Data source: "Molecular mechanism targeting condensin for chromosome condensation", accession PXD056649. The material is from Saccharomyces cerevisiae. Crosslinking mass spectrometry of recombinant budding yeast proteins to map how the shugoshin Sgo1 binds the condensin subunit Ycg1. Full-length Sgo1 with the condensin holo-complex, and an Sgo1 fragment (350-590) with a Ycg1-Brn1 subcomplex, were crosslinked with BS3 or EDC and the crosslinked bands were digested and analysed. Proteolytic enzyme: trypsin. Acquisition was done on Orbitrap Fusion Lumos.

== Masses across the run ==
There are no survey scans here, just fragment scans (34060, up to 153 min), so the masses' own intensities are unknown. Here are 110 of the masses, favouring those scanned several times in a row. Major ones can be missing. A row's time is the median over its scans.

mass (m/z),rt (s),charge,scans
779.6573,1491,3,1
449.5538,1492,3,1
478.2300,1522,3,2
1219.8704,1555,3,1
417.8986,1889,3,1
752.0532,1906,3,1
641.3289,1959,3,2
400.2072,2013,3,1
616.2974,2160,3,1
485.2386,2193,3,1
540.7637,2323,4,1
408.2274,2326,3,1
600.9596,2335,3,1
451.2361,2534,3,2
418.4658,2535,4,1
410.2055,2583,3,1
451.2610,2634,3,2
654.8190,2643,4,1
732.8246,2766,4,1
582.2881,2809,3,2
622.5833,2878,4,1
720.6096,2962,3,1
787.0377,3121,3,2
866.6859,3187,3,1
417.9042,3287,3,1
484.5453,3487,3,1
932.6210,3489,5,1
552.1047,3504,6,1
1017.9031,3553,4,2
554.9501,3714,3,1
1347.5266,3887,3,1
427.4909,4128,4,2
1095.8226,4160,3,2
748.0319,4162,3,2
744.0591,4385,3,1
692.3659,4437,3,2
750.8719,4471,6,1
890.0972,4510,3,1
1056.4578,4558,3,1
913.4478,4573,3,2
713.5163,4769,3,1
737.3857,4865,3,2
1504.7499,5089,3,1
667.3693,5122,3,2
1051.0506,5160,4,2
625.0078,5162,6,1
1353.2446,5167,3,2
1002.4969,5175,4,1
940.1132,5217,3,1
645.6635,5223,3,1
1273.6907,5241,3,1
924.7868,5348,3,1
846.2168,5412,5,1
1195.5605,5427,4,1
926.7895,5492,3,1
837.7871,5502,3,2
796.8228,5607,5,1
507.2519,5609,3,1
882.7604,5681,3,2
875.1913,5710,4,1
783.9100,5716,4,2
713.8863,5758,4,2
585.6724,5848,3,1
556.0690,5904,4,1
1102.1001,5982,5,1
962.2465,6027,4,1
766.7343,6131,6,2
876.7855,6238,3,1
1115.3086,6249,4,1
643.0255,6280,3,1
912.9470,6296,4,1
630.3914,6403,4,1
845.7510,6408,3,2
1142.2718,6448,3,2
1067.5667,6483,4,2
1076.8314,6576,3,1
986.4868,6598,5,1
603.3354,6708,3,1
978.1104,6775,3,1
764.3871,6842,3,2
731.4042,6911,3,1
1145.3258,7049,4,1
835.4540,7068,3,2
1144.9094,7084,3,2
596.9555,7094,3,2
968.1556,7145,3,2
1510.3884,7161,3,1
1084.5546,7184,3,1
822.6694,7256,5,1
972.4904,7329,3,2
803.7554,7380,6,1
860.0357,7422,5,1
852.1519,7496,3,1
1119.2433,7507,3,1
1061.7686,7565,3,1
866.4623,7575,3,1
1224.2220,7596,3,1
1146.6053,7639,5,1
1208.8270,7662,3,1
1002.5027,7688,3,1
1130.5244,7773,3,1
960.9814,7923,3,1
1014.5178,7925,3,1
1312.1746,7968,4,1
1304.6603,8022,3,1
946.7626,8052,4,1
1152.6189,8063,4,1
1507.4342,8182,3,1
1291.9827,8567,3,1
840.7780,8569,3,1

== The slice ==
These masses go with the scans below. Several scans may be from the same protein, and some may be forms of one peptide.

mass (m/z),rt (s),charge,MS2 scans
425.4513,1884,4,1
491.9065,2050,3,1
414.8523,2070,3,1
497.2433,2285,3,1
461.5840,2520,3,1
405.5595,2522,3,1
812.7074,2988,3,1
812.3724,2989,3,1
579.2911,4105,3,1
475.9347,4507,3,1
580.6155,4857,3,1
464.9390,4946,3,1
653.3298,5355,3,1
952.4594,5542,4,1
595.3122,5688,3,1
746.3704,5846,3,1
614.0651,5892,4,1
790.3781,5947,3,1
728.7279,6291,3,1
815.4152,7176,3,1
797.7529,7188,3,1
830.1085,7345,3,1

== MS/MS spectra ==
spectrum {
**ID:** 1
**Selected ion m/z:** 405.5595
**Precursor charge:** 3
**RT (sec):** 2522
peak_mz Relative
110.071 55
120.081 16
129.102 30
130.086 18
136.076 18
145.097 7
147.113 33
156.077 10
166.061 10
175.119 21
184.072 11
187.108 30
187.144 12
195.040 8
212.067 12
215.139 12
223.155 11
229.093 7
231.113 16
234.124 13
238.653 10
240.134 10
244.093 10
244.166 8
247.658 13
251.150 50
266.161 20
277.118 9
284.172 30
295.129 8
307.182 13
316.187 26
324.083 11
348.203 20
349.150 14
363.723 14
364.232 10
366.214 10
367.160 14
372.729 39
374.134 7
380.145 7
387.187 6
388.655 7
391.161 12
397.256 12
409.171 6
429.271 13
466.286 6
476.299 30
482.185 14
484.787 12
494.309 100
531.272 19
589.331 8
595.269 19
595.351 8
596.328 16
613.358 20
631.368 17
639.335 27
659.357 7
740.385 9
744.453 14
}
Rank 1: NNEILHPIHK (0.99)
Source protein: Serine/threonine-protein kinase KIN4 (KIN4, Q01919)
Marked peaks:
m/z 110.07: immonium H
m/z 129.10: y1-H2O
m/z 130.09: y1-NH3
m/z 147.11: y1
m/z 212.07: b2-NH3
m/z 229.09: b2
m/z 247.66: y4^2
m/z 266.16: y2-H2O
m/z 284.17: y2
m/z 316.19: y5^2
m/z 348.20: internal-LHP
m/z 364.23: internal-ILH
m/z 372.73: y6^2
m/z 397.26: y3
m/z 429.27: y7^2
m/z 476.30: y4-H2O
m/z 484.79: y8-H2O^2
m/z 494.31: y4
m/z 631.37: y5
m/z 744.45: y6

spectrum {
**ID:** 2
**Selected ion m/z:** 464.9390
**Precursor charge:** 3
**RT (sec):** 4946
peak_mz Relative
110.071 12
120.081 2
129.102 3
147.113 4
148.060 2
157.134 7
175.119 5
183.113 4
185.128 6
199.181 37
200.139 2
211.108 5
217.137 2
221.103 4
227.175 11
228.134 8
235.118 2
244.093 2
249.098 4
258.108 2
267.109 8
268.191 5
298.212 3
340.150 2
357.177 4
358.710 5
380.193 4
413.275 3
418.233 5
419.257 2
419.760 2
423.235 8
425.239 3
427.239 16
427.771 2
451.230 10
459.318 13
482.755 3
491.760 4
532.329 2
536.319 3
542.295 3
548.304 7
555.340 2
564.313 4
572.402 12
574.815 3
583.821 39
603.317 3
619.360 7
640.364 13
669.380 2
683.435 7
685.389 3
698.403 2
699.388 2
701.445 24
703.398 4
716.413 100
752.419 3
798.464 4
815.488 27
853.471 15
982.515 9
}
Rank 1: LLALEHPSIMIR (0.99)
Source protein: Lysophospholipase NTE1 (NTE1, Q04958)
Marked peaks:
m/z 110.07: immonium H
m/z 157.13: internal-LA-CO
m/z 175.12: y1
m/z 185.13: internal-LA
m/z 199.18: a2
m/z 227.18: b2
m/z 235.12: internal-HP
m/z 249.10: internal-EH-H2O
m/z 267.11: internal-EH
m/z 298.21: b3
m/z 358.71: y6^2
m/z 380.19: internal-LEH
m/z 418.23: y7-H2O^2
m/z 427.24: y7^2
m/z 451.23: internal-ALEH
m/z 482.76: y8-H2O^2
m/z 491.76: y8^2
m/z 532.33: y4
m/z 548.30: y9^2
m/z 574.82: y10-H2O^2
m/z 583.82: y10^2
m/z 619.36: y5
m/z 640.36: y11^2
m/z 698.40: y6-H2O
m/z 699.39: y6-NH3
m/z 716.41: y6
m/z 853.47: y7
m/z 982.52: y8

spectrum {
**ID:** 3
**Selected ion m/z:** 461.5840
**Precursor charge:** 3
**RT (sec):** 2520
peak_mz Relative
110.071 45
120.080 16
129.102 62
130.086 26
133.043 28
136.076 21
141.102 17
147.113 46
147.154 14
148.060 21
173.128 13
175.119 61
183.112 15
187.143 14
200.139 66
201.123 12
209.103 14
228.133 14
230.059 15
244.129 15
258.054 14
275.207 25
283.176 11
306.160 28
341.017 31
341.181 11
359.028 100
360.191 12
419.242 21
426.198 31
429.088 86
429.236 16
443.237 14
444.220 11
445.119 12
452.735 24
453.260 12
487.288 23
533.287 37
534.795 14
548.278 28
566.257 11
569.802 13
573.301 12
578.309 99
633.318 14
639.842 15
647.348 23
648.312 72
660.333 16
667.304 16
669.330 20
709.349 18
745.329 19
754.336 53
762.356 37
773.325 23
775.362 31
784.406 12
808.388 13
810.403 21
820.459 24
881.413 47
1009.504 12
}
Rank 1: NLSDRVPNPDKK (0.85); alternatively none of these (0.15)
Source protein: Serine/threonine-protein kinase KIN4 (KIN4, Q01919)
Marked peaks:
m/z 129.10: y1-H2O
m/z 130.09: y1-NH3
m/z 147.11: y1
m/z 200.14: a2
m/z 228.13: b2
m/z 275.21: y2
m/z 341.18: y6-NH3^2
m/z 487.29: y4
m/z 534.80: y9^2
m/z 569.80: y10-NH3^2
m/z 578.31: y10^2

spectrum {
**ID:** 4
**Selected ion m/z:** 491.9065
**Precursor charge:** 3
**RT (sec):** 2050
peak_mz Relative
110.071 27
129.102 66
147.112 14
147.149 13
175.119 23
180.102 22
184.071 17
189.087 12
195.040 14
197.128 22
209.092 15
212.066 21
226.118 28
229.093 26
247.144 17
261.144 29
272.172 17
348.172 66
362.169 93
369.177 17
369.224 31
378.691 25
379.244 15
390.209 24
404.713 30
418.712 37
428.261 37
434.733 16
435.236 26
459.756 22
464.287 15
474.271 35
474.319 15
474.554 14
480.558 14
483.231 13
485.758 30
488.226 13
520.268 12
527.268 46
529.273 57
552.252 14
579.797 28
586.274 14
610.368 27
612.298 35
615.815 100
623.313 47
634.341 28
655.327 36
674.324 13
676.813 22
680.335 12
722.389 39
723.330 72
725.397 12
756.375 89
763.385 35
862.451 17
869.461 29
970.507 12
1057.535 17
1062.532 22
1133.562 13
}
Rank 1: NNSTSTITQHSQR (0.99)
Source protein: CRE-binding bZIP protein SKO1 (SKO1, Q02100)
Marked peaks:
m/z 110.07: immonium H
m/z 175.12: y1
m/z 212.07: b2-NH3
m/z 229.09: b2
m/z 378.69: y6^2
m/z 390.21: y3
m/z 435.24: y7^2
m/z 485.76: y8^2
m/z 520.27: y9-H2O^2
m/z 527.27: y4
m/z 529.27: y9^2
m/z 579.80: y10^2
m/z 586.27: b11^2
m/z 623.31: y11^2
m/z 655.33: y5
m/z 680.34: y12^2
m/z 756.38: y6
m/z 869.46: y7
m/z 970.51: y8
m/z 1057.54: y9

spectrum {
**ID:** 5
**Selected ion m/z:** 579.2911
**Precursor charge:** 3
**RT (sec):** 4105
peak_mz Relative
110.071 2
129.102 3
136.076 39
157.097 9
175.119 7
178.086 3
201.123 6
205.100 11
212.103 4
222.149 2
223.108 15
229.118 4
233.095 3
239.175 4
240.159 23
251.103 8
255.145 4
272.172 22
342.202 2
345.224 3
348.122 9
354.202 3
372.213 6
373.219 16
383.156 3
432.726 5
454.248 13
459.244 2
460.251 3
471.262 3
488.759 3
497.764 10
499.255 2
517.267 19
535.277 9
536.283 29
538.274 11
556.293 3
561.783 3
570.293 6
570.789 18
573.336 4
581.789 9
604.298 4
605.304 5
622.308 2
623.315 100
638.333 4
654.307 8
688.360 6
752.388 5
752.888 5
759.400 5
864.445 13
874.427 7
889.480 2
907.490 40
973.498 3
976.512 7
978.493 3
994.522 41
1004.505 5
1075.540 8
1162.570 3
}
Rank 1: TMDILSPNPIHNNNR (0.99)
Source protein: Lysophospholipase NTE1 (NTE1, Q04958)
Marked peaks:
m/z 110.07: immonium H
m/z 175.12: y1
m/z 205.10: a2
m/z 233.10: b2
m/z 348.12: b3
m/z 432.73: y7^2
m/z 538.27: y9^2
m/z 581.79: y10^2
m/z 638.33: y11^2
m/z 654.31: y5
m/z 752.39: y13^2
m/z 752.89: y13^2 M+1
m/z 864.45: y7
m/z 978.49: y8
m/z 1075.54: y9
m/z 1162.57: y10

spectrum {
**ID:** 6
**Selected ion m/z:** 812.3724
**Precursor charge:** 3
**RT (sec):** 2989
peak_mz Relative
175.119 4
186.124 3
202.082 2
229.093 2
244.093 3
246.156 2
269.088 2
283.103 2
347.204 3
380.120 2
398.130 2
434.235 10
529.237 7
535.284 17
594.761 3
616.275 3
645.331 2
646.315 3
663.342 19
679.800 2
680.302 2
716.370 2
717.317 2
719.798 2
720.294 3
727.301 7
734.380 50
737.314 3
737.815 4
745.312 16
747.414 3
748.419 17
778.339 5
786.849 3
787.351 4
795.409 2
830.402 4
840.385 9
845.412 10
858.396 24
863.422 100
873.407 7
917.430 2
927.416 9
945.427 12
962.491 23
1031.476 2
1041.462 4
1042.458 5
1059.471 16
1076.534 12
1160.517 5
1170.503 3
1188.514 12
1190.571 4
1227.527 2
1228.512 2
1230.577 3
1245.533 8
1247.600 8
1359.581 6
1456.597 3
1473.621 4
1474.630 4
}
Rank 1: EENRSELSNEGNNVEAQTSTAR (0.99)
Source protein: Serine/threonine-protein kinase KIN4 (KIN4, Q01919)
Marked peaks:
m/z 175.12: y1
m/z 202.08: internal-SN
m/z 229.09: internal-NN
m/z 244.09: internal-EN
m/z 246.16: y2
m/z 347.20: y3
m/z 434.24: y4
m/z 529.24: b4
m/z 535.28: y5
m/z 594.76: b10^2
m/z 616.28: b5
m/z 645.33: y6-H2O
m/z 646.32: y6-NH3
m/z 663.34: y6
m/z 716.37: y7-H2O
m/z 717.32: a6
m/z 727.30: b6-H2O
m/z 734.38: y7
m/z 737.31: b13^2
m/z 737.82: b13^2 M+1
m/z 745.31: b6
m/z 778.34: b14-NH3^2
m/z 786.85: b14^2
m/z 787.35: b14^2 M+1
m/z 830.40: a7
m/z 840.39: b7-H2O
m/z 845.41: y8-H2O
m/z 858.40: b7
m/z 863.42: y8
m/z 917.43: a8
m/z 927.42: b8-H2O
m/z 945.43: b8
m/z 962.49: y9
m/z 1031.48: a9
m/z 1041.46: b9-H2O
m/z 1042.46: b9-H2O M+1
m/z 1059.47: b9
m/z 1076.53: y10
m/z 1160.52: a10
m/z 1170.50: b10-H2O
m/z 1188.51: b10
m/z 1190.57: y11
m/z 1227.53: b11-H2O
m/z 1228.51: b11-NH3
m/z 1230.58: y12-NH3
m/z 1245.53: b11
m/z 1247.60: y12
m/z 1359.58: b12
m/z 1456.60: b13-NH3
m/z 1473.62: b13
m/z 1474.63: b13 M+1

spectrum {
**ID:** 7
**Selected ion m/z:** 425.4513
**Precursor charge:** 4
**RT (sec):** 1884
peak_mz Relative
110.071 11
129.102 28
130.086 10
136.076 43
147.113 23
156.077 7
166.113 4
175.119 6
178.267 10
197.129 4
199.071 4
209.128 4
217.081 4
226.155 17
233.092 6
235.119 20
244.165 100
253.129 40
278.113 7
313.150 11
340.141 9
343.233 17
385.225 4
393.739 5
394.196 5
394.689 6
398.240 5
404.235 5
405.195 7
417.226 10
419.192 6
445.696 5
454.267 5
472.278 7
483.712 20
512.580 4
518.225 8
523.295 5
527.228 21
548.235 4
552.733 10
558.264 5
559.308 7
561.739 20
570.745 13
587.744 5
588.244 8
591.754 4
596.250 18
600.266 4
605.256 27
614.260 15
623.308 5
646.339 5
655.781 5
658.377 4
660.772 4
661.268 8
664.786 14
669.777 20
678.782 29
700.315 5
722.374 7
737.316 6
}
Rank 1: YNEHRHESSSEVPK (0.99)
Source protein: Threonine dehydratase, mitochondrial (ILV1, P00927)
Marked peaks:
m/z 110.07: immonium H
m/z 129.10: y1-H2O
m/z 130.09: y1-NH3
m/z 136.08: immonium Y
m/z 147.11: y1
m/z 197.13: internal-VP
m/z 199.07: internal-ES-H2O
m/z 217.08: internal-ES
m/z 226.16: y2-H2O
m/z 244.17: y2
m/z 278.11: b2
m/z 343.23: y3
m/z 419.19: b6^2
m/z 454.27: y4-H2O
m/z 472.28: y4
m/z 483.71: b7^2
m/z 512.58: y13^3
m/z 527.23: b8^2
m/z 559.31: y5
m/z 561.74: b9-H2O^2
m/z 570.75: b9^2
m/z 605.26: b10-H2O^2
m/z 614.26: b10^2
m/z 646.34: y6
m/z 669.78: b11-H2O^2
m/z 678.78: b11^2
m/z 700.32: b5

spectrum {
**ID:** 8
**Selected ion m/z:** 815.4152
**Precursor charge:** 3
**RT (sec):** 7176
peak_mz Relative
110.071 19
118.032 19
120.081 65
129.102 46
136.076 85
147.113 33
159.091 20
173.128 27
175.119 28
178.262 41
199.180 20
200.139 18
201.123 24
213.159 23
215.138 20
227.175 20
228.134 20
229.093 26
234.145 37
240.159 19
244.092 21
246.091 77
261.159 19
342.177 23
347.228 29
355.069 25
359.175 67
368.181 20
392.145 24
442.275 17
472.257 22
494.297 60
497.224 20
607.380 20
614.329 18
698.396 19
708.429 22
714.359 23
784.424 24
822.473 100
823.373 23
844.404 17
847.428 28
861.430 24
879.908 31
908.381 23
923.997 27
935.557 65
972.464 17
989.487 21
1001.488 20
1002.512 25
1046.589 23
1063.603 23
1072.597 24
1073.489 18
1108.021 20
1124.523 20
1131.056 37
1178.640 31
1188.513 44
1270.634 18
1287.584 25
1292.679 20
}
Rank 1: MNILQNFQYNDQINTIFLSK (0.99)
Source protein: General transcription and DNA repair factor IIH helicase/translocase subunit XPB/SSL2 (SSL2, Q00578)
Marked peaks:
m/z 120.08: immonium F
m/z 129.10: y1-H2O
m/z 136.08: immonium Y
m/z 147.11: y1
m/z 173.13: internal-LS-CO
m/z 199.18: internal-IL-CO
m/z 200.14: internal-NI-CO
m/z 201.12: internal-LS
m/z 215.14: internal-TI
m/z 227.18: internal-IL
m/z 228.13: internal-NI
m/z 234.15: y2
m/z 244.09: internal-DQ
m/z 246.09: b2
m/z 261.16: internal-IF
m/z 347.23: y3
m/z 359.18: b3
m/z 472.26: b4
m/z 494.30: y4
m/z 607.38: y5
m/z 708.43: y6
m/z 714.36: b6
m/z 822.47: y7
m/z 844.40: b7-NH3
m/z 861.43: b7
m/z 935.56: y8
m/z 972.46: b8-NH3
m/z 989.49: b8
m/z 1046.59: y9-NH3
m/z 1178.64: y10
m/z 1292.68: y11

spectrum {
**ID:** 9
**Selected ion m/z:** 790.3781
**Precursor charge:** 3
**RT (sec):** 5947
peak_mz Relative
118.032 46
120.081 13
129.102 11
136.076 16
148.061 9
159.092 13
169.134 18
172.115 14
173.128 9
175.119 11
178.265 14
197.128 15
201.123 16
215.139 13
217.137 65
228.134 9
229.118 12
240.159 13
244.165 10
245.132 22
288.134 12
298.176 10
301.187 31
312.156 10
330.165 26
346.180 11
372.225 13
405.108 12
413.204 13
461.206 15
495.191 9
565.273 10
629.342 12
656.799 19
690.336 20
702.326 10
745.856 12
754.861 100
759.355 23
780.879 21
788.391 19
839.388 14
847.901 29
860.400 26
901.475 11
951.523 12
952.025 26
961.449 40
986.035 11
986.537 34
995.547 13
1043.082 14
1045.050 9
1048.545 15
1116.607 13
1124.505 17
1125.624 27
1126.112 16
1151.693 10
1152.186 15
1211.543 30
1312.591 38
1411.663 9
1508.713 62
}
Rank 1: MLTDLTWPVTSYTTGHEFNR (0.99)
Source protein: Lysophospholipase NTE1 (NTE1, Q04958)
Marked peaks:
m/z 120.08: immonium F
m/z 136.08: immonium Y
m/z 159.09: immonium W
m/z 169.13: internal-PV-CO
m/z 173.13: internal-VT-CO
m/z 175.12: y1
m/z 197.13: internal-PV
m/z 201.12: internal-VT
m/z 215.14: internal-LT
m/z 217.14: a2
m/z 229.12: internal-DL
m/z 245.13: b2
m/z 288.13: internal-TW
m/z 298.18: internal-PVT
m/z 312.16: internal-LTD-H2O
m/z 330.17: internal-LTD
m/z 346.18: b3
m/z 461.21: b4
m/z 565.27: y4
m/z 656.80: y11^2
m/z 702.33: y5
m/z 745.86: y13-H2O^2
m/z 754.86: y13^2
m/z 759.36: y6
m/z 839.39: y14-NH3^2
m/z 847.90: y14^2
m/z 860.40: y7
m/z 961.45: y8
m/z 1124.51: y9
m/z 1211.54: y10
m/z 1312.59: y11
m/z 1411.66: y12
m/z 1508.71: y13

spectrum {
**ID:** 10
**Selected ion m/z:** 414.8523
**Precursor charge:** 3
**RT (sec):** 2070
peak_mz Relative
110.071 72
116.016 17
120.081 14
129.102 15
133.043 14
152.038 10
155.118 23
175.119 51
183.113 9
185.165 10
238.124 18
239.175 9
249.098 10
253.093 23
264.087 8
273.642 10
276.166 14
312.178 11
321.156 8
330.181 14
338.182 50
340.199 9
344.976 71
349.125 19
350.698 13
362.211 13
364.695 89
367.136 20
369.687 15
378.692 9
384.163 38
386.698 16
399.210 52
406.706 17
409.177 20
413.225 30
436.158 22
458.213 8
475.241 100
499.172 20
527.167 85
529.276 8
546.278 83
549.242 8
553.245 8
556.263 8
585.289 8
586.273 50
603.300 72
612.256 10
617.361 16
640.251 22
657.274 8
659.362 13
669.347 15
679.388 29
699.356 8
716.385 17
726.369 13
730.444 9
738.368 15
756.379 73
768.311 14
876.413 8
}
Rank 1: HDNC(+57.02)LQHYR (0.99)
Source protein: Transcriptional regulator NRG1 (NRG1, Q03125)
Marked peaks:
m/z 110.07: immonium H
m/z 133.04: immonium C(cam)
m/z 175.12: y1
m/z 238.12: y3^2
m/z 253.09: b2
m/z 264.09: b4^2
m/z 321.16: y2-NH3
m/z 338.18: y2
m/z 349.13: b3-H2O
m/z 367.14: b3
m/z 409.18: precursor-NH3^3
m/z 458.21: y3-NH3
m/z 475.24: y3
m/z 499.17: a4
m/z 527.17: b4
m/z 553.25: y8^2
m/z 585.29: y4-H2O
m/z 586.27: y4-NH3
m/z 603.30: y4
m/z 612.26: a5
m/z 640.25: b5
m/z 699.36: y5-NH3
m/z 716.39: y5
m/z 768.31: b6
m/z 876.41: y6

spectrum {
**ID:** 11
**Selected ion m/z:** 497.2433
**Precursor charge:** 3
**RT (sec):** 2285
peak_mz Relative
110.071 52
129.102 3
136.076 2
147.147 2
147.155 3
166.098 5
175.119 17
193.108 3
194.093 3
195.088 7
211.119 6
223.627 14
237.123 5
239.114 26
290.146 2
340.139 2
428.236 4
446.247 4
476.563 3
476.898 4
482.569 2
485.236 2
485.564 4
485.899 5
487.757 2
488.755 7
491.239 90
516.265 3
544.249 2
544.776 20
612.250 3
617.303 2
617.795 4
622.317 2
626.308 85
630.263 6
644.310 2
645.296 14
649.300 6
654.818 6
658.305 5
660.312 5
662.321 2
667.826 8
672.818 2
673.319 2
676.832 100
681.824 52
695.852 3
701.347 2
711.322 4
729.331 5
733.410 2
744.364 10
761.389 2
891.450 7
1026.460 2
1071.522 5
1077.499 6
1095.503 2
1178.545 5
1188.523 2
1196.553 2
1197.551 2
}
Rank 1: HTYGGNVVTDRDR (0.99)
Source protein: Serine/threonine-protein kinase KIN4 (KIN4, Q01919)
Marked peaks:
m/z 110.07: immonium H
m/z 136.08: immonium Y
m/z 175.12: y1
m/z 211.12: a2
m/z 223.63: y3^2
m/z 239.11: b2
m/z 290.15: y2
m/z 428.24: y3-H2O
m/z 446.25: y3
m/z 487.76: y8^2
m/z 491.24: precursor-H2O^3
m/z 516.27: y9^2
m/z 544.25: y4-NH3
m/z 544.78: y10^2
m/z 612.25: b6-H2O
m/z 617.30: y11-H2O^2
m/z 617.80: y11-NH3^2
m/z 626.31: y11^2
m/z 630.26: b6
m/z 644.31: y5-H2O
m/z 645.30: y5-NH3
m/z 649.30: b12-H2O^2
m/z 658.31: b12^2
m/z 662.32: y5
m/z 667.83: y12-H2O^2
m/z 676.83: y12^2
m/z 711.32: b7-H2O
m/z 729.33: b7
m/z 744.36: y6-NH3
m/z 761.39: y6
m/z 1026.46: b10-H2O
m/z 1071.52: y10-NH3

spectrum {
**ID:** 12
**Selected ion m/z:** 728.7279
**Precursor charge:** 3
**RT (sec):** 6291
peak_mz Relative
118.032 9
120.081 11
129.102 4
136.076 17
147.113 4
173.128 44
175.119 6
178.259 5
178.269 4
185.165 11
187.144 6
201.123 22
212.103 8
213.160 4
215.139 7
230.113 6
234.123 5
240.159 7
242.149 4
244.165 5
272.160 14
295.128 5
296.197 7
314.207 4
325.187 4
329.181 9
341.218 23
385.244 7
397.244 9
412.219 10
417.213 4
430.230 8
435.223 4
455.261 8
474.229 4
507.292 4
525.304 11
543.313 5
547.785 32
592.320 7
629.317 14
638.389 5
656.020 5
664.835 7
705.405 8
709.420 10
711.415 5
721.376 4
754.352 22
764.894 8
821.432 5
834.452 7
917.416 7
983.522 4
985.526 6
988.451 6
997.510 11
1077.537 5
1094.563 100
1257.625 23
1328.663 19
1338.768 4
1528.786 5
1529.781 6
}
Rank 1: SLQTLLSIAYPYELHNPPK (0.99)
Source protein: [Pyruvate dehydrogenase (acetyl-transferring)] kinase 1, mitochondrial (PKP1, P40530)
Marked peaks:
m/z 129.10: y1-H2O
m/z 136.08: immonium Y
m/z 147.11: y1
m/z 173.13: a2
m/z 187.14: internal-TL-CO
m/z 201.12: b2
m/z 212.10: internal-NP
m/z 215.14: internal-TL
m/z 230.11: internal-QT
m/z 242.15: internal-LQ
m/z 244.17: y2
m/z 272.16: internal-SIA
m/z 296.20: internal-LLS-H2O
m/z 314.21: internal-LLS
m/z 329.18: b3
m/z 341.22: y3
m/z 385.24: internal-LSIA
m/z 412.22: b4-H2O
m/z 430.23: b4
m/z 435.22: internal-SIAY
m/z 455.26: y4
m/z 525.30: b5-H2O
m/z 543.31: b5
m/z 547.79: y9^2
m/z 592.32: y5
m/z 629.32: y10^2
m/z 638.39: b6-H2O
m/z 664.84: y11^2
m/z 705.41: y6
m/z 721.38: y12^2
m/z 754.35: internal-PYELHN
m/z 764.89: y13^2
m/z 821.43: y14^2
m/z 834.45: y7
m/z 983.52: y17-H2O^2
m/z 997.51: y8
m/z 1077.54: y9-NH3
m/z 1094.56: y9
m/z 1257.63: y10
m/z 1328.66: y11
m/z 1528.79: y13
m/z 1529.78: y13 M+1

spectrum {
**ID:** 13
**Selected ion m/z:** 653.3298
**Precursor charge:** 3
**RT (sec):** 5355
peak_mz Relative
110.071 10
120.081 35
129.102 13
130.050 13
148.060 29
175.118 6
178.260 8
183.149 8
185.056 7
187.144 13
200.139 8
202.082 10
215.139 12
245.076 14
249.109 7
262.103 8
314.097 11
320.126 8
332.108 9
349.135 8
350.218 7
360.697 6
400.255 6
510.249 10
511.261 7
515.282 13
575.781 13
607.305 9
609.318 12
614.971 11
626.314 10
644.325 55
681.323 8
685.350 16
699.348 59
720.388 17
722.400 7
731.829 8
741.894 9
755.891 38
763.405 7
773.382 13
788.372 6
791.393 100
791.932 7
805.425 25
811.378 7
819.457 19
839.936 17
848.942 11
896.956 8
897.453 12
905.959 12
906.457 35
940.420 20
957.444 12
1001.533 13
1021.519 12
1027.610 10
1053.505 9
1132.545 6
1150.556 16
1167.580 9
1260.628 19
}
Rank 1: KATVDEFPLC(+57.02)VHLVSNE (0.99)
Source protein: Large ribosomal subunit protein uL16 (RPL10, P41805)
Marked peaks:
m/z 110.07: immonium H
m/z 120.08: immonium F
m/z 130.05: y1-H2O
m/z 148.06: y1
m/z 200.14: b2
m/z 202.08: internal-SN
m/z 245.08: y2-NH3
m/z 262.10: y2
m/z 332.11: y3-NH3
m/z 349.14: y3
m/z 350.22: internal-VHL
m/z 400.26: b4
m/z 510.25: internal-LC(+57.02)VH
m/z 515.28: b5
m/z 575.78: y10-NH3^2
m/z 607.31: internal-PLC(+57.02)VH
m/z 626.31: b6-H2O
m/z 644.33: b6
m/z 681.32: y6-NH3
m/z 699.35: b12^2
m/z 720.39: internal-PLC(+57.02)VHL
m/z 755.89: b13^2
m/z 773.38: b7-H2O
m/z 791.39: b7
m/z 805.43: b14^2
m/z 839.94: b15-H2O^2
m/z 848.94: b15^2
m/z 896.96: b16-H2O^2
m/z 897.45: b16-NH3^2
m/z 905.96: b16^2
m/z 940.42: y8-NH3
m/z 957.44: y8
m/z 1001.53: b9
m/z 1053.51: y9-NH3
m/z 1150.56: y10-NH3
m/z 1167.58: y10
m/z 1260.63: b11

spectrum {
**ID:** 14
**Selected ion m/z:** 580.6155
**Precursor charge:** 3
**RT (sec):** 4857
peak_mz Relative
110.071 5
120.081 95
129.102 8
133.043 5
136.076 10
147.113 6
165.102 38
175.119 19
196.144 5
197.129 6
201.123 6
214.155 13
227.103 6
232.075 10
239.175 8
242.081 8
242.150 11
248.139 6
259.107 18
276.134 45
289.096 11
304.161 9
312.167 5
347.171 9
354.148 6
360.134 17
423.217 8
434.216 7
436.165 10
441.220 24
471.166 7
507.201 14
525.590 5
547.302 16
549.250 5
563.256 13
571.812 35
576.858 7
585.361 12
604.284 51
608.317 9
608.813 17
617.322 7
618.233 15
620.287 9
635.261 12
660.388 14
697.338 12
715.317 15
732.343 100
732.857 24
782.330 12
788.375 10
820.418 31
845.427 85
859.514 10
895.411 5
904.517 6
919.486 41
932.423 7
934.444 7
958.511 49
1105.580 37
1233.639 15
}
Rank 1: FQAC(+57.02)QFLIQYHER (0.99)
Source protein: General transcription and DNA repair factor IIH helicase/translocase subunit XPB/SSL2 (SSL2, Q00578)
Marked peaks:
m/z 110.07: immonium H
m/z 120.08: immonium F
m/z 133.04: immonium C(cam)
m/z 136.08: immonium Y
m/z 175.12: y1
m/z 214.16: internal-IQ-CO
m/z 232.08: internal-AC(+57.02)
m/z 242.15: internal-IQ
m/z 248.14: a2
m/z 259.11: b2-NH3
m/z 276.13: b2
m/z 289.10: internal-C(+57.02)Q
m/z 304.16: y2
m/z 347.17: b3
m/z 360.13: internal-QAC(+57.02)
m/z 423.22: y6^2
m/z 436.17: internal-C(+57.02)QF
m/z 441.22: y3
m/z 507.20: b4
m/z 549.25: internal-C(+57.02)QFL
m/z 604.28: y4
m/z 608.32: y9-H2O^2
m/z 608.81: y9-NH3^2
m/z 617.32: y9^2
m/z 618.23: b5-NH3
m/z 635.26: b5
m/z 697.34: y10^2
m/z 715.32: y5-NH3
m/z 732.34: y5
m/z 732.86: y11^2
m/z 782.33: b6
m/z 788.38: y12-NH3^2
m/z 845.43: y6
m/z 895.41: b7
m/z 958.51: y7
m/z 1105.58: y8
m/z 1233.64: y9

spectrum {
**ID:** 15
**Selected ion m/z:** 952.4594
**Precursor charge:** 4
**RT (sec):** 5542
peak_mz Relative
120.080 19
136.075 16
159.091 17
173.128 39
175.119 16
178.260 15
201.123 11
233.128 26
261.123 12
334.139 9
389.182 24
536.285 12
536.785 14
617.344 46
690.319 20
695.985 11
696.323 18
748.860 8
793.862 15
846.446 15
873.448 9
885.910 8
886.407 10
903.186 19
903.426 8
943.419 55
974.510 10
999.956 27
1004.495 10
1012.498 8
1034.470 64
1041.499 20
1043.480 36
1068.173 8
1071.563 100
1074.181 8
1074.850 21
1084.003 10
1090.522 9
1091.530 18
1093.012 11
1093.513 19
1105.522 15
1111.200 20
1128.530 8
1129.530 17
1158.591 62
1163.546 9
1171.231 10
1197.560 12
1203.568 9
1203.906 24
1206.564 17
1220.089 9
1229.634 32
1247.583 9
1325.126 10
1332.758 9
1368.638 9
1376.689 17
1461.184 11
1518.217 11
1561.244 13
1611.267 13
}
Rank 1: RPSNASFLMSPHC(+57.02)TPSDISVASSFASPQTQPTMLR with an M+1 precursor (0.98)
Source protein: Lysophospholipase NTE1 (NTE1, Q04958)
Marked peaks:
m/z 120.08: immonium F
m/z 173.13: internal-IS-CO
m/z 175.12: y1
m/z 201.12: internal-IS
m/z 536.29: y9^2
m/z 536.79: y9^2 M+1
m/z 617.34: y5
m/z 695.99: b19^3
m/z 696.32: b19^3 M+1
m/z 793.86: b14^2
m/z 846.45: y7
m/z 873.45: b8
m/z 885.91: b16^2
m/z 886.41: b16^2 M+1
m/z 943.42: b17^2
m/z 974.51: y8
m/z 999.96: b18^2
m/z 1004.50: b9
m/z 1034.47: b19-H2O^2
m/z 1043.48: b19^2
m/z 1071.56: y9
m/z 1084.00: b20-H2O^2
m/z 1091.53: b10
m/z 1093.01: b20^2
m/z 1093.51: b20^2 M+1
m/z 1128.53: b21^2
m/z 1158.59: y10
m/z 1163.55: b22-NH3^2
m/z 1206.56: b23-H2O^2
m/z 1229.63: y11
m/z 1376.69: y12

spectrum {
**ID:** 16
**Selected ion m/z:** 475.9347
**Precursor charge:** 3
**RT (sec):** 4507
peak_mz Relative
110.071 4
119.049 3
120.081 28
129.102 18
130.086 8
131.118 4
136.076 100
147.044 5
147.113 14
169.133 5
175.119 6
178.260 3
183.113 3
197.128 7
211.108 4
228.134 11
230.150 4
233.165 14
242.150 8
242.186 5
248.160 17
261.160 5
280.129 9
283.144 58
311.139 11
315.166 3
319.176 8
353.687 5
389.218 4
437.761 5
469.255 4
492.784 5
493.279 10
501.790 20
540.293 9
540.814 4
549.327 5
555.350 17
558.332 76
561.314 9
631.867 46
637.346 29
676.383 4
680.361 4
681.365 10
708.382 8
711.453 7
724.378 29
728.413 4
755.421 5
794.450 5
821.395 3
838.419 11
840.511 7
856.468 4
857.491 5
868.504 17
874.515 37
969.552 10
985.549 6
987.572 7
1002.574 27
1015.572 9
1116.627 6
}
Rank 1: YFLQYRPPLTK (0.99)
Source protein: [Pyruvate dehydrogenase (acetyl-transferring)] kinase 1, mitochondrial (PKP1, P40530)
Marked peaks:
m/z 120.08: immonium F
m/z 129.10: y1-H2O
m/z 130.09: y1-NH3
m/z 136.08: immonium Y
m/z 147.11: y1
m/z 230.15: y2-H2O
m/z 233.17: internal-FL-CO
m/z 242.15: internal-LQ
m/z 248.16: y2
m/z 261.16: internal-FL
m/z 283.14: a2
m/z 311.14: b2
m/z 389.22: internal-FLQ
m/z 437.76: y7^2
m/z 492.78: y8-H2O^2
m/z 493.28: y8-NH3^2
m/z 501.79: y8^2
m/z 549.33: y9-H2O^2
m/z 555.35: y5
m/z 558.33: y9^2
m/z 561.31: internal-LQYR
m/z 631.87: y10^2
m/z 711.45: y6
m/z 857.49: y7-NH3
m/z 874.52: y7
m/z 985.55: y8-NH3
m/z 1002.57: y8

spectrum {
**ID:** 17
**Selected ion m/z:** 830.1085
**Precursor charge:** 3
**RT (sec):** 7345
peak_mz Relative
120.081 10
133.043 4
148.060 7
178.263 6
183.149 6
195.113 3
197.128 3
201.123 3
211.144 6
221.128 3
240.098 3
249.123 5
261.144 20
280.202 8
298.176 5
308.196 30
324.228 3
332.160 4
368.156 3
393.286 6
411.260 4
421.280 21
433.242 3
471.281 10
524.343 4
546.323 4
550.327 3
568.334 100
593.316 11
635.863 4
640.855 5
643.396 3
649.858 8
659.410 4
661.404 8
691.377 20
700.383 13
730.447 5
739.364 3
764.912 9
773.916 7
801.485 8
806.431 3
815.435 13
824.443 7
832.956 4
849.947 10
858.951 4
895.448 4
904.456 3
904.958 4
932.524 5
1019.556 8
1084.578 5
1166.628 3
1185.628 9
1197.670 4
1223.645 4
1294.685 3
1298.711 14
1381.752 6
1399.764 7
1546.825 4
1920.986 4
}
Rank 1: TPVLIHPPSQDITFTC(+57.02)IPPILE (0.99)
Source protein: [Pyruvate dehydrogenase (acetyl-transferring)] kinase 1, mitochondrial (PKP1, P40530)
Marked peaks:
m/z 120.08: immonium F
m/z 133.04: immonium C(cam)
m/z 148.06: y1
m/z 183.15: internal-IP-CO
m/z 195.11: internal-PP
m/z 197.13: internal-PV
m/z 211.14: internal-IP
m/z 221.13: internal-TF-CO
m/z 249.12: internal-TF
m/z 261.14: y2
m/z 298.18: b3
m/z 308.20: internal-IPP
m/z 324.23: internal-PIL
m/z 411.26: b4
m/z 421.28: internal-IPPI
m/z 471.28: y4
m/z 524.34: b5
m/z 550.33: y5-H2O
m/z 568.33: y5
m/z 593.32: b11^2
m/z 640.86: b12-H2O^2
m/z 643.40: b6-H2O
m/z 649.86: b12^2
m/z 661.40: b6
m/z 691.38: b13-H2O^2
m/z 700.38: b13^2
m/z 764.91: b14-H2O^2
m/z 773.92: b14^2
m/z 815.44: b15-H2O^2
m/z 824.44: b15^2
m/z 895.45: b16-H2O^2
m/z 904.46: b16^2
m/z 904.96: b16^2 M+1
m/z 1185.63: b11
m/z 1298.71: b12
m/z 1381.75: b13-H2O
m/z 1399.76: b13
m/z 1546.83: b14
m/z 1920.99: b17

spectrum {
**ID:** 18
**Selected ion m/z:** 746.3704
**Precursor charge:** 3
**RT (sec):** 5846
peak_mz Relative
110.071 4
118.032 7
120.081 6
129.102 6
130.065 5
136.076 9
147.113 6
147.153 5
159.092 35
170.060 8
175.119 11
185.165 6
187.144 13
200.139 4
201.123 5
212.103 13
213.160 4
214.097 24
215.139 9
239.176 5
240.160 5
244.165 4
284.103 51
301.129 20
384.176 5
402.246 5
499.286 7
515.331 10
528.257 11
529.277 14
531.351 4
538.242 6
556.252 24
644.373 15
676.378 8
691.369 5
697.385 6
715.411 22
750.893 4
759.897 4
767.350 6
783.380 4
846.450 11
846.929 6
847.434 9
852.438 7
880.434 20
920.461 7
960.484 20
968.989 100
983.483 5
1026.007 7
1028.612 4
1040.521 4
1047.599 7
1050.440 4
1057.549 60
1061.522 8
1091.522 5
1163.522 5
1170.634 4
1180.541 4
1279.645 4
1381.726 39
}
Rank 1: WNPFSSHPNIPNMAEIQVR (0.99)
Source protein: Lysophospholipase NTE1 (NTE1, Q04958)
Marked peaks:
m/z 110.07: immonium H
m/z 120.08: immonium F
m/z 159.09: immonium W
m/z 175.12: y1
m/z 212.10: internal-NP
m/z 284.10: b2-NH3
m/z 301.13: b2
m/z 402.25: y3
m/z 515.33: y4
m/z 529.28: y9^2
m/z 556.25: internal-PFSSH
m/z 644.37: y5
m/z 691.37: y12^2
m/z 715.41: y6
m/z 750.89: y13-H2O^2
m/z 759.90: y13^2
m/z 846.45: y7
m/z 846.93: y15^2
m/z 847.43: y15^2 M+1
m/z 920.46: y16^2
m/z 968.99: y17^2
m/z 1026.01: y18^2
m/z 1040.52: y9-NH3
m/z 1050.44: b9-NH3
m/z 1057.55: y9
m/z 1163.52: b10-NH3
m/z 1170.63: y10
m/z 1381.73: y12

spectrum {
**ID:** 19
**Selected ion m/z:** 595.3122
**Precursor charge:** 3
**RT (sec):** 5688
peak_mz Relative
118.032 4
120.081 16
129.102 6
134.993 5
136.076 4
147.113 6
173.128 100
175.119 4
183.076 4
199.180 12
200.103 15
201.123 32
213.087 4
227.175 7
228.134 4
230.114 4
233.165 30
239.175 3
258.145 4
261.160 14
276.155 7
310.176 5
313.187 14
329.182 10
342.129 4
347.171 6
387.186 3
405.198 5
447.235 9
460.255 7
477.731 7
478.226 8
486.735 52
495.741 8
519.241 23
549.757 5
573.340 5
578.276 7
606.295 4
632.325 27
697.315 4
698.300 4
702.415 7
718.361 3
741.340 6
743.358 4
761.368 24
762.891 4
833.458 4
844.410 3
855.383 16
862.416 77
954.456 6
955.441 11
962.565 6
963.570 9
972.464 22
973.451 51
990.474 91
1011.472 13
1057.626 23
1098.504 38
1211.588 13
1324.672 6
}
Rank 1: LFAQLISGVNYMHYK (0.99)
Source protein: Serine/threonine-protein kinase KIN4 (KIN4, Q01919)
Marked peaks:
m/z 120.08: immonium F
m/z 129.10: y1-H2O
m/z 136.08: immonium Y
m/z 147.11: y1
m/z 233.17: a2
m/z 258.15: internal-ISG
m/z 261.16: b2
m/z 310.18: y2
m/z 313.19: internal-AQL
m/z 347.17: internal-FAQ
m/z 447.24: y3
m/z 460.26: b4
m/z 477.73: y7^2
m/z 549.76: y9^2
m/z 573.34: b5
m/z 578.28: y4
m/z 606.30: y10^2
m/z 718.36: y12-NH3^2
m/z 741.34: y5
m/z 855.38: y6
m/z 954.46: y7
m/z 1011.47: y8
m/z 1098.50: y9
m/z 1211.59: y10
m/z 1324.67: y11

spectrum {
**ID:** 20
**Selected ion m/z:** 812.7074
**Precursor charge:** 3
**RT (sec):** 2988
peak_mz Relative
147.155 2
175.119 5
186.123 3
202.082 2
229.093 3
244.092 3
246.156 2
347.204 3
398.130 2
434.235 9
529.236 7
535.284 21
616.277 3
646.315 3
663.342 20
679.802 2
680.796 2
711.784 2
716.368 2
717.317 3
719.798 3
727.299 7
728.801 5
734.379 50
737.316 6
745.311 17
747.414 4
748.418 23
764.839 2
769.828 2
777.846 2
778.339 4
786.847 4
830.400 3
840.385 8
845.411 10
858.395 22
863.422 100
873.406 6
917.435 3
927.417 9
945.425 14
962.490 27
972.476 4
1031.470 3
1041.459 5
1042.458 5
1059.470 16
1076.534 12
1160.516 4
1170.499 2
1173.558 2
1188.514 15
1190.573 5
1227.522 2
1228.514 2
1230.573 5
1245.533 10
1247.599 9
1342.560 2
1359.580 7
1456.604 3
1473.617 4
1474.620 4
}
Rank 1: EENRSELSNEGNNVEAQTSTAR with an M+1 precursor (0.99)
Source protein: Serine/threonine-protein kinase KIN4 (KIN4, Q01919)
Marked peaks:
m/z 175.12: y1
m/z 202.08: internal-SN
m/z 229.09: internal-NN
m/z 244.09: internal-EN
m/z 246.16: y2
m/z 347.20: y3
m/z 434.24: y4
m/z 529.24: b4
m/z 535.28: y5
m/z 646.32: y6-NH3
m/z 663.34: y6
m/z 716.37: y7-H2O
m/z 717.32: a6
m/z 727.30: b6-H2O
m/z 728.80: b13-NH3^2
m/z 734.38: y7
m/z 737.32: b13^2
m/z 745.31: b6
m/z 777.85: b14-H2O^2
m/z 778.34: b14-NH3^2
m/z 786.85: b14^2
m/z 830.40: a7
m/z 840.39: b7-H2O
m/z 845.41: y8-H2O
m/z 858.40: b7
m/z 863.42: y8
m/z 917.44: a8
m/z 927.42: b8-H2O
m/z 945.43: b8
m/z 962.49: y9
m/z 1031.47: a9
m/z 1041.46: b9-H2O
m/z 1042.46: b9-H2O M+1
m/z 1059.47: b9
m/z 1076.53: y10
m/z 1160.52: a10
m/z 1170.50: b10-H2O
m/z 1173.56: y11-NH3
m/z 1188.51: b10
m/z 1190.57: y11
m/z 1227.52: b11-H2O
m/z 1228.51: b11-NH3
m/z 1230.57: y12-NH3
m/z 1245.53: b11
m/z 1247.60: y12
m/z 1342.56: b12-NH3
m/z 1359.58: b12
m/z 1456.60: b13-NH3
m/z 1473.62: b13
m/z 1474.62: b13 M+1

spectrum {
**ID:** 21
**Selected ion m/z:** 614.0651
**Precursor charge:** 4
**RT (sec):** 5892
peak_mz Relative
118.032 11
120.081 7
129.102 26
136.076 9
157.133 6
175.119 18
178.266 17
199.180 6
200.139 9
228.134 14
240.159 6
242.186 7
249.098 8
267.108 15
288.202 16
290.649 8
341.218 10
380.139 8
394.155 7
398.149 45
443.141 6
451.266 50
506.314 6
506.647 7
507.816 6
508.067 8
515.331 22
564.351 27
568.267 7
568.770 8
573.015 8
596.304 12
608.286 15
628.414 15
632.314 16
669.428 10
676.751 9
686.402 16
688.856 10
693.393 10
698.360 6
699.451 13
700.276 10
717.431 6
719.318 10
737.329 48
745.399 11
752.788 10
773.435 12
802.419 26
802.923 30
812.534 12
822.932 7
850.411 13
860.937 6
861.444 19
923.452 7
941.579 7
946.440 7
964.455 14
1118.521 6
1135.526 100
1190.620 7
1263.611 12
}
Rank 1: EHMPIEINLLKPDDDELYLR (0.99)
Source protein: [Pyruvate dehydrogenase (acetyl-transferring)] kinase 1, mitochondrial (PKP1, P40530)
Marked peaks:
m/z 136.08: immonium Y
m/z 175.12: y1
m/z 200.14: internal-IN-CO
m/z 228.13: internal-IN
m/z 242.19: internal-LK
m/z 249.10: b2-H2O
m/z 267.11: b2
m/z 288.20: y2
m/z 341.22: internal-INL
m/z 380.14: b3-H2O
m/z 398.15: b3
m/z 443.14: internal-PDDD
m/z 451.27: y3
m/z 564.35: y4
m/z 568.27: y9^2
m/z 568.77: y9^2 M+1
m/z 608.29: b5
m/z 632.31: y10^2
m/z 688.86: y11^2
m/z 693.39: y5
m/z 719.32: b6-H2O
m/z 737.33: b6
m/z 745.40: y12^2
m/z 802.42: y13^2
m/z 802.92: y13^2 M+1
m/z 850.41: b7
m/z 923.45: y7
m/z 946.44: b8-H2O
m/z 964.46: b8
m/z 1135.53: y9
m/z 1190.62: b10
m/z 1263.61: y10

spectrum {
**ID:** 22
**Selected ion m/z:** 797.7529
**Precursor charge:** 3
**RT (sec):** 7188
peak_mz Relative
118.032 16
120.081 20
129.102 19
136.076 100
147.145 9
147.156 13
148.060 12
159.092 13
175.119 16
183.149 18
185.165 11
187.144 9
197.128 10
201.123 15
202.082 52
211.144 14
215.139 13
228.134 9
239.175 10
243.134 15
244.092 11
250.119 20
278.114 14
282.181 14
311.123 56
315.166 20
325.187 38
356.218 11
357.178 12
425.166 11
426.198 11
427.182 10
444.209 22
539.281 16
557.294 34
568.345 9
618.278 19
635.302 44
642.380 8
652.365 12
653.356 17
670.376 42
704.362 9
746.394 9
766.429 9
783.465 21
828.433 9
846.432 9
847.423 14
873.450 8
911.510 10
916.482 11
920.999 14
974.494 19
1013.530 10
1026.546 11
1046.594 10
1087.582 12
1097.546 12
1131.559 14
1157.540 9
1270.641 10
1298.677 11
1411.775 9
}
Rank 1: SNIELLIQDYASKPIAPLNYE (0.99)
Source protein: [Pyruvate dehydrogenase (acetyl-transferring)] kinase 1, mitochondrial (PKP1, P40530)
Marked peaks:
m/z 136.08: immonium Y
m/z 148.06: y1
m/z 183.15: internal-PI-CO
m/z 202.08: b2
m/z 211.14: internal-PI
m/z 215.14: internal-IE-CO
m/z 228.13: internal-NI
m/z 243.13: internal-IE
m/z 244.09: internal-QD
m/z 250.12: internal-NY-CO
m/z 278.11: internal-NY
m/z 282.18: internal-PIA
m/z 311.12: y2
m/z 315.17: b3
m/z 325.19: internal-PLN
m/z 356.22: internal-IEL
m/z 357.18: internal-NIE
m/z 425.17: y3
m/z 426.20: b4-H2O
m/z 427.18: b4-NH3
m/z 444.21: b4
m/z 539.28: b5-H2O
m/z 557.29: b5
m/z 618.28: y5-NH3
m/z 635.30: y5
m/z 642.38: a6
m/z 652.37: b6-H2O
m/z 653.36: b6-NH3
m/z 670.38: b6
m/z 766.43: b7-NH3
m/z 783.47: b7
m/z 911.51: b8
m/z 916.48: y8
m/z 1026.55: b9

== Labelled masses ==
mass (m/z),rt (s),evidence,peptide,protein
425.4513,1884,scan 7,YNEHRHESSSEVPK,ILV1
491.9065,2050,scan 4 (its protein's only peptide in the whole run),NNSTSTITQHSQR,SKO1 (rests on one peptide)
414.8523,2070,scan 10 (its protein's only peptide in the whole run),HDNC(+57.02)LQHYR,NRG1 (rests on one peptide)
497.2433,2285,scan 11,HTYGGNVVTDRDR,KIN4
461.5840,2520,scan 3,NLSDRVPNPDKK,KIN4
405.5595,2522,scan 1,NNEILHPIHK,KIN4
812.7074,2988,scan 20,EENRSELSNEGNNVEAQTSTAR with an M+1 precursor,KIN4
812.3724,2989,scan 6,EENRSELSNEGNNVEAQTSTAR,KIN4
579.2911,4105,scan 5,TMDILSPNPIHNNNR,NTE1
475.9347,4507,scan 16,YFLQYRPPLTK,PKP1
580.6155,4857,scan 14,FQAC(+57.02)QFLIQYHER,SSL2
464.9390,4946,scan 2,LLALEHPSIMIR,NTE1
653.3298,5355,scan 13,KATVDEFPLC(+57.02)VHLVSNE,RPL10
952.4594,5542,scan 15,RPSNASFLMSPHC(+57.02)TPSDISVASSFASPQTQPTMLR with an M+1 precursor,NTE1
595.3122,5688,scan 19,LFAQLISGVNYMHYK,KIN4
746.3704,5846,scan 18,WNPFSSHPNIPNMAEIQVR,NTE1
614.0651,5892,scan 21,EHMPIEINLLKPDDDELYLR,PKP1
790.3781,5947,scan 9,MLTDLTWPVTSYTTGHEFNR,NTE1
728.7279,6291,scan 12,SLQTLLSIAYPYELHNPPK,PKP1
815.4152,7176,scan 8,MNILQNFQYNDQINTIFLSK,SSL2
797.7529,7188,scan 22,SNIELLIQDYASKPIAPLNYE,PKP1
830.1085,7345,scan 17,TPVLIHPPSQDITFTC(+57.02)IPPILE,PKP1

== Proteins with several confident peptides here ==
- Scans 1, 3, 6, 11, 19 and 20: 5 peptides of Serine/threonine-protein kinase KIN4 (KIN4, Q01919). These scans cover residues 8-20, 26-35, 155-169, 721-732 and 766-787 of its 800 residues.
- Scans 2, 5, 9, 15 and 18: 5 peptides of Lysophospholipase NTE1 (NTE1, Q04958). These scans cover residues 584-598, 737-771, 1055-1066, 1441-1460 and 1574-1592 of its 1679 residues.
- Scans 8 and 14: 2 peptides of General transcription and DNA repair factor IIH helicase/translocase subunit XPB/SSL2 (SSL2, Q00578). These scans cover residues 588-600 and 637-656 of its 843 residues.
- Scans 12, 16, 17, 21 and 22: 5 peptides of [Pyruvate dehydrogenase (acetyl-transferring)] kinase 1, mitochondrial (PKP1, P40530). These scans cover residues 39-70, 118-136, 241-262 and 282-301 of its 394 residues.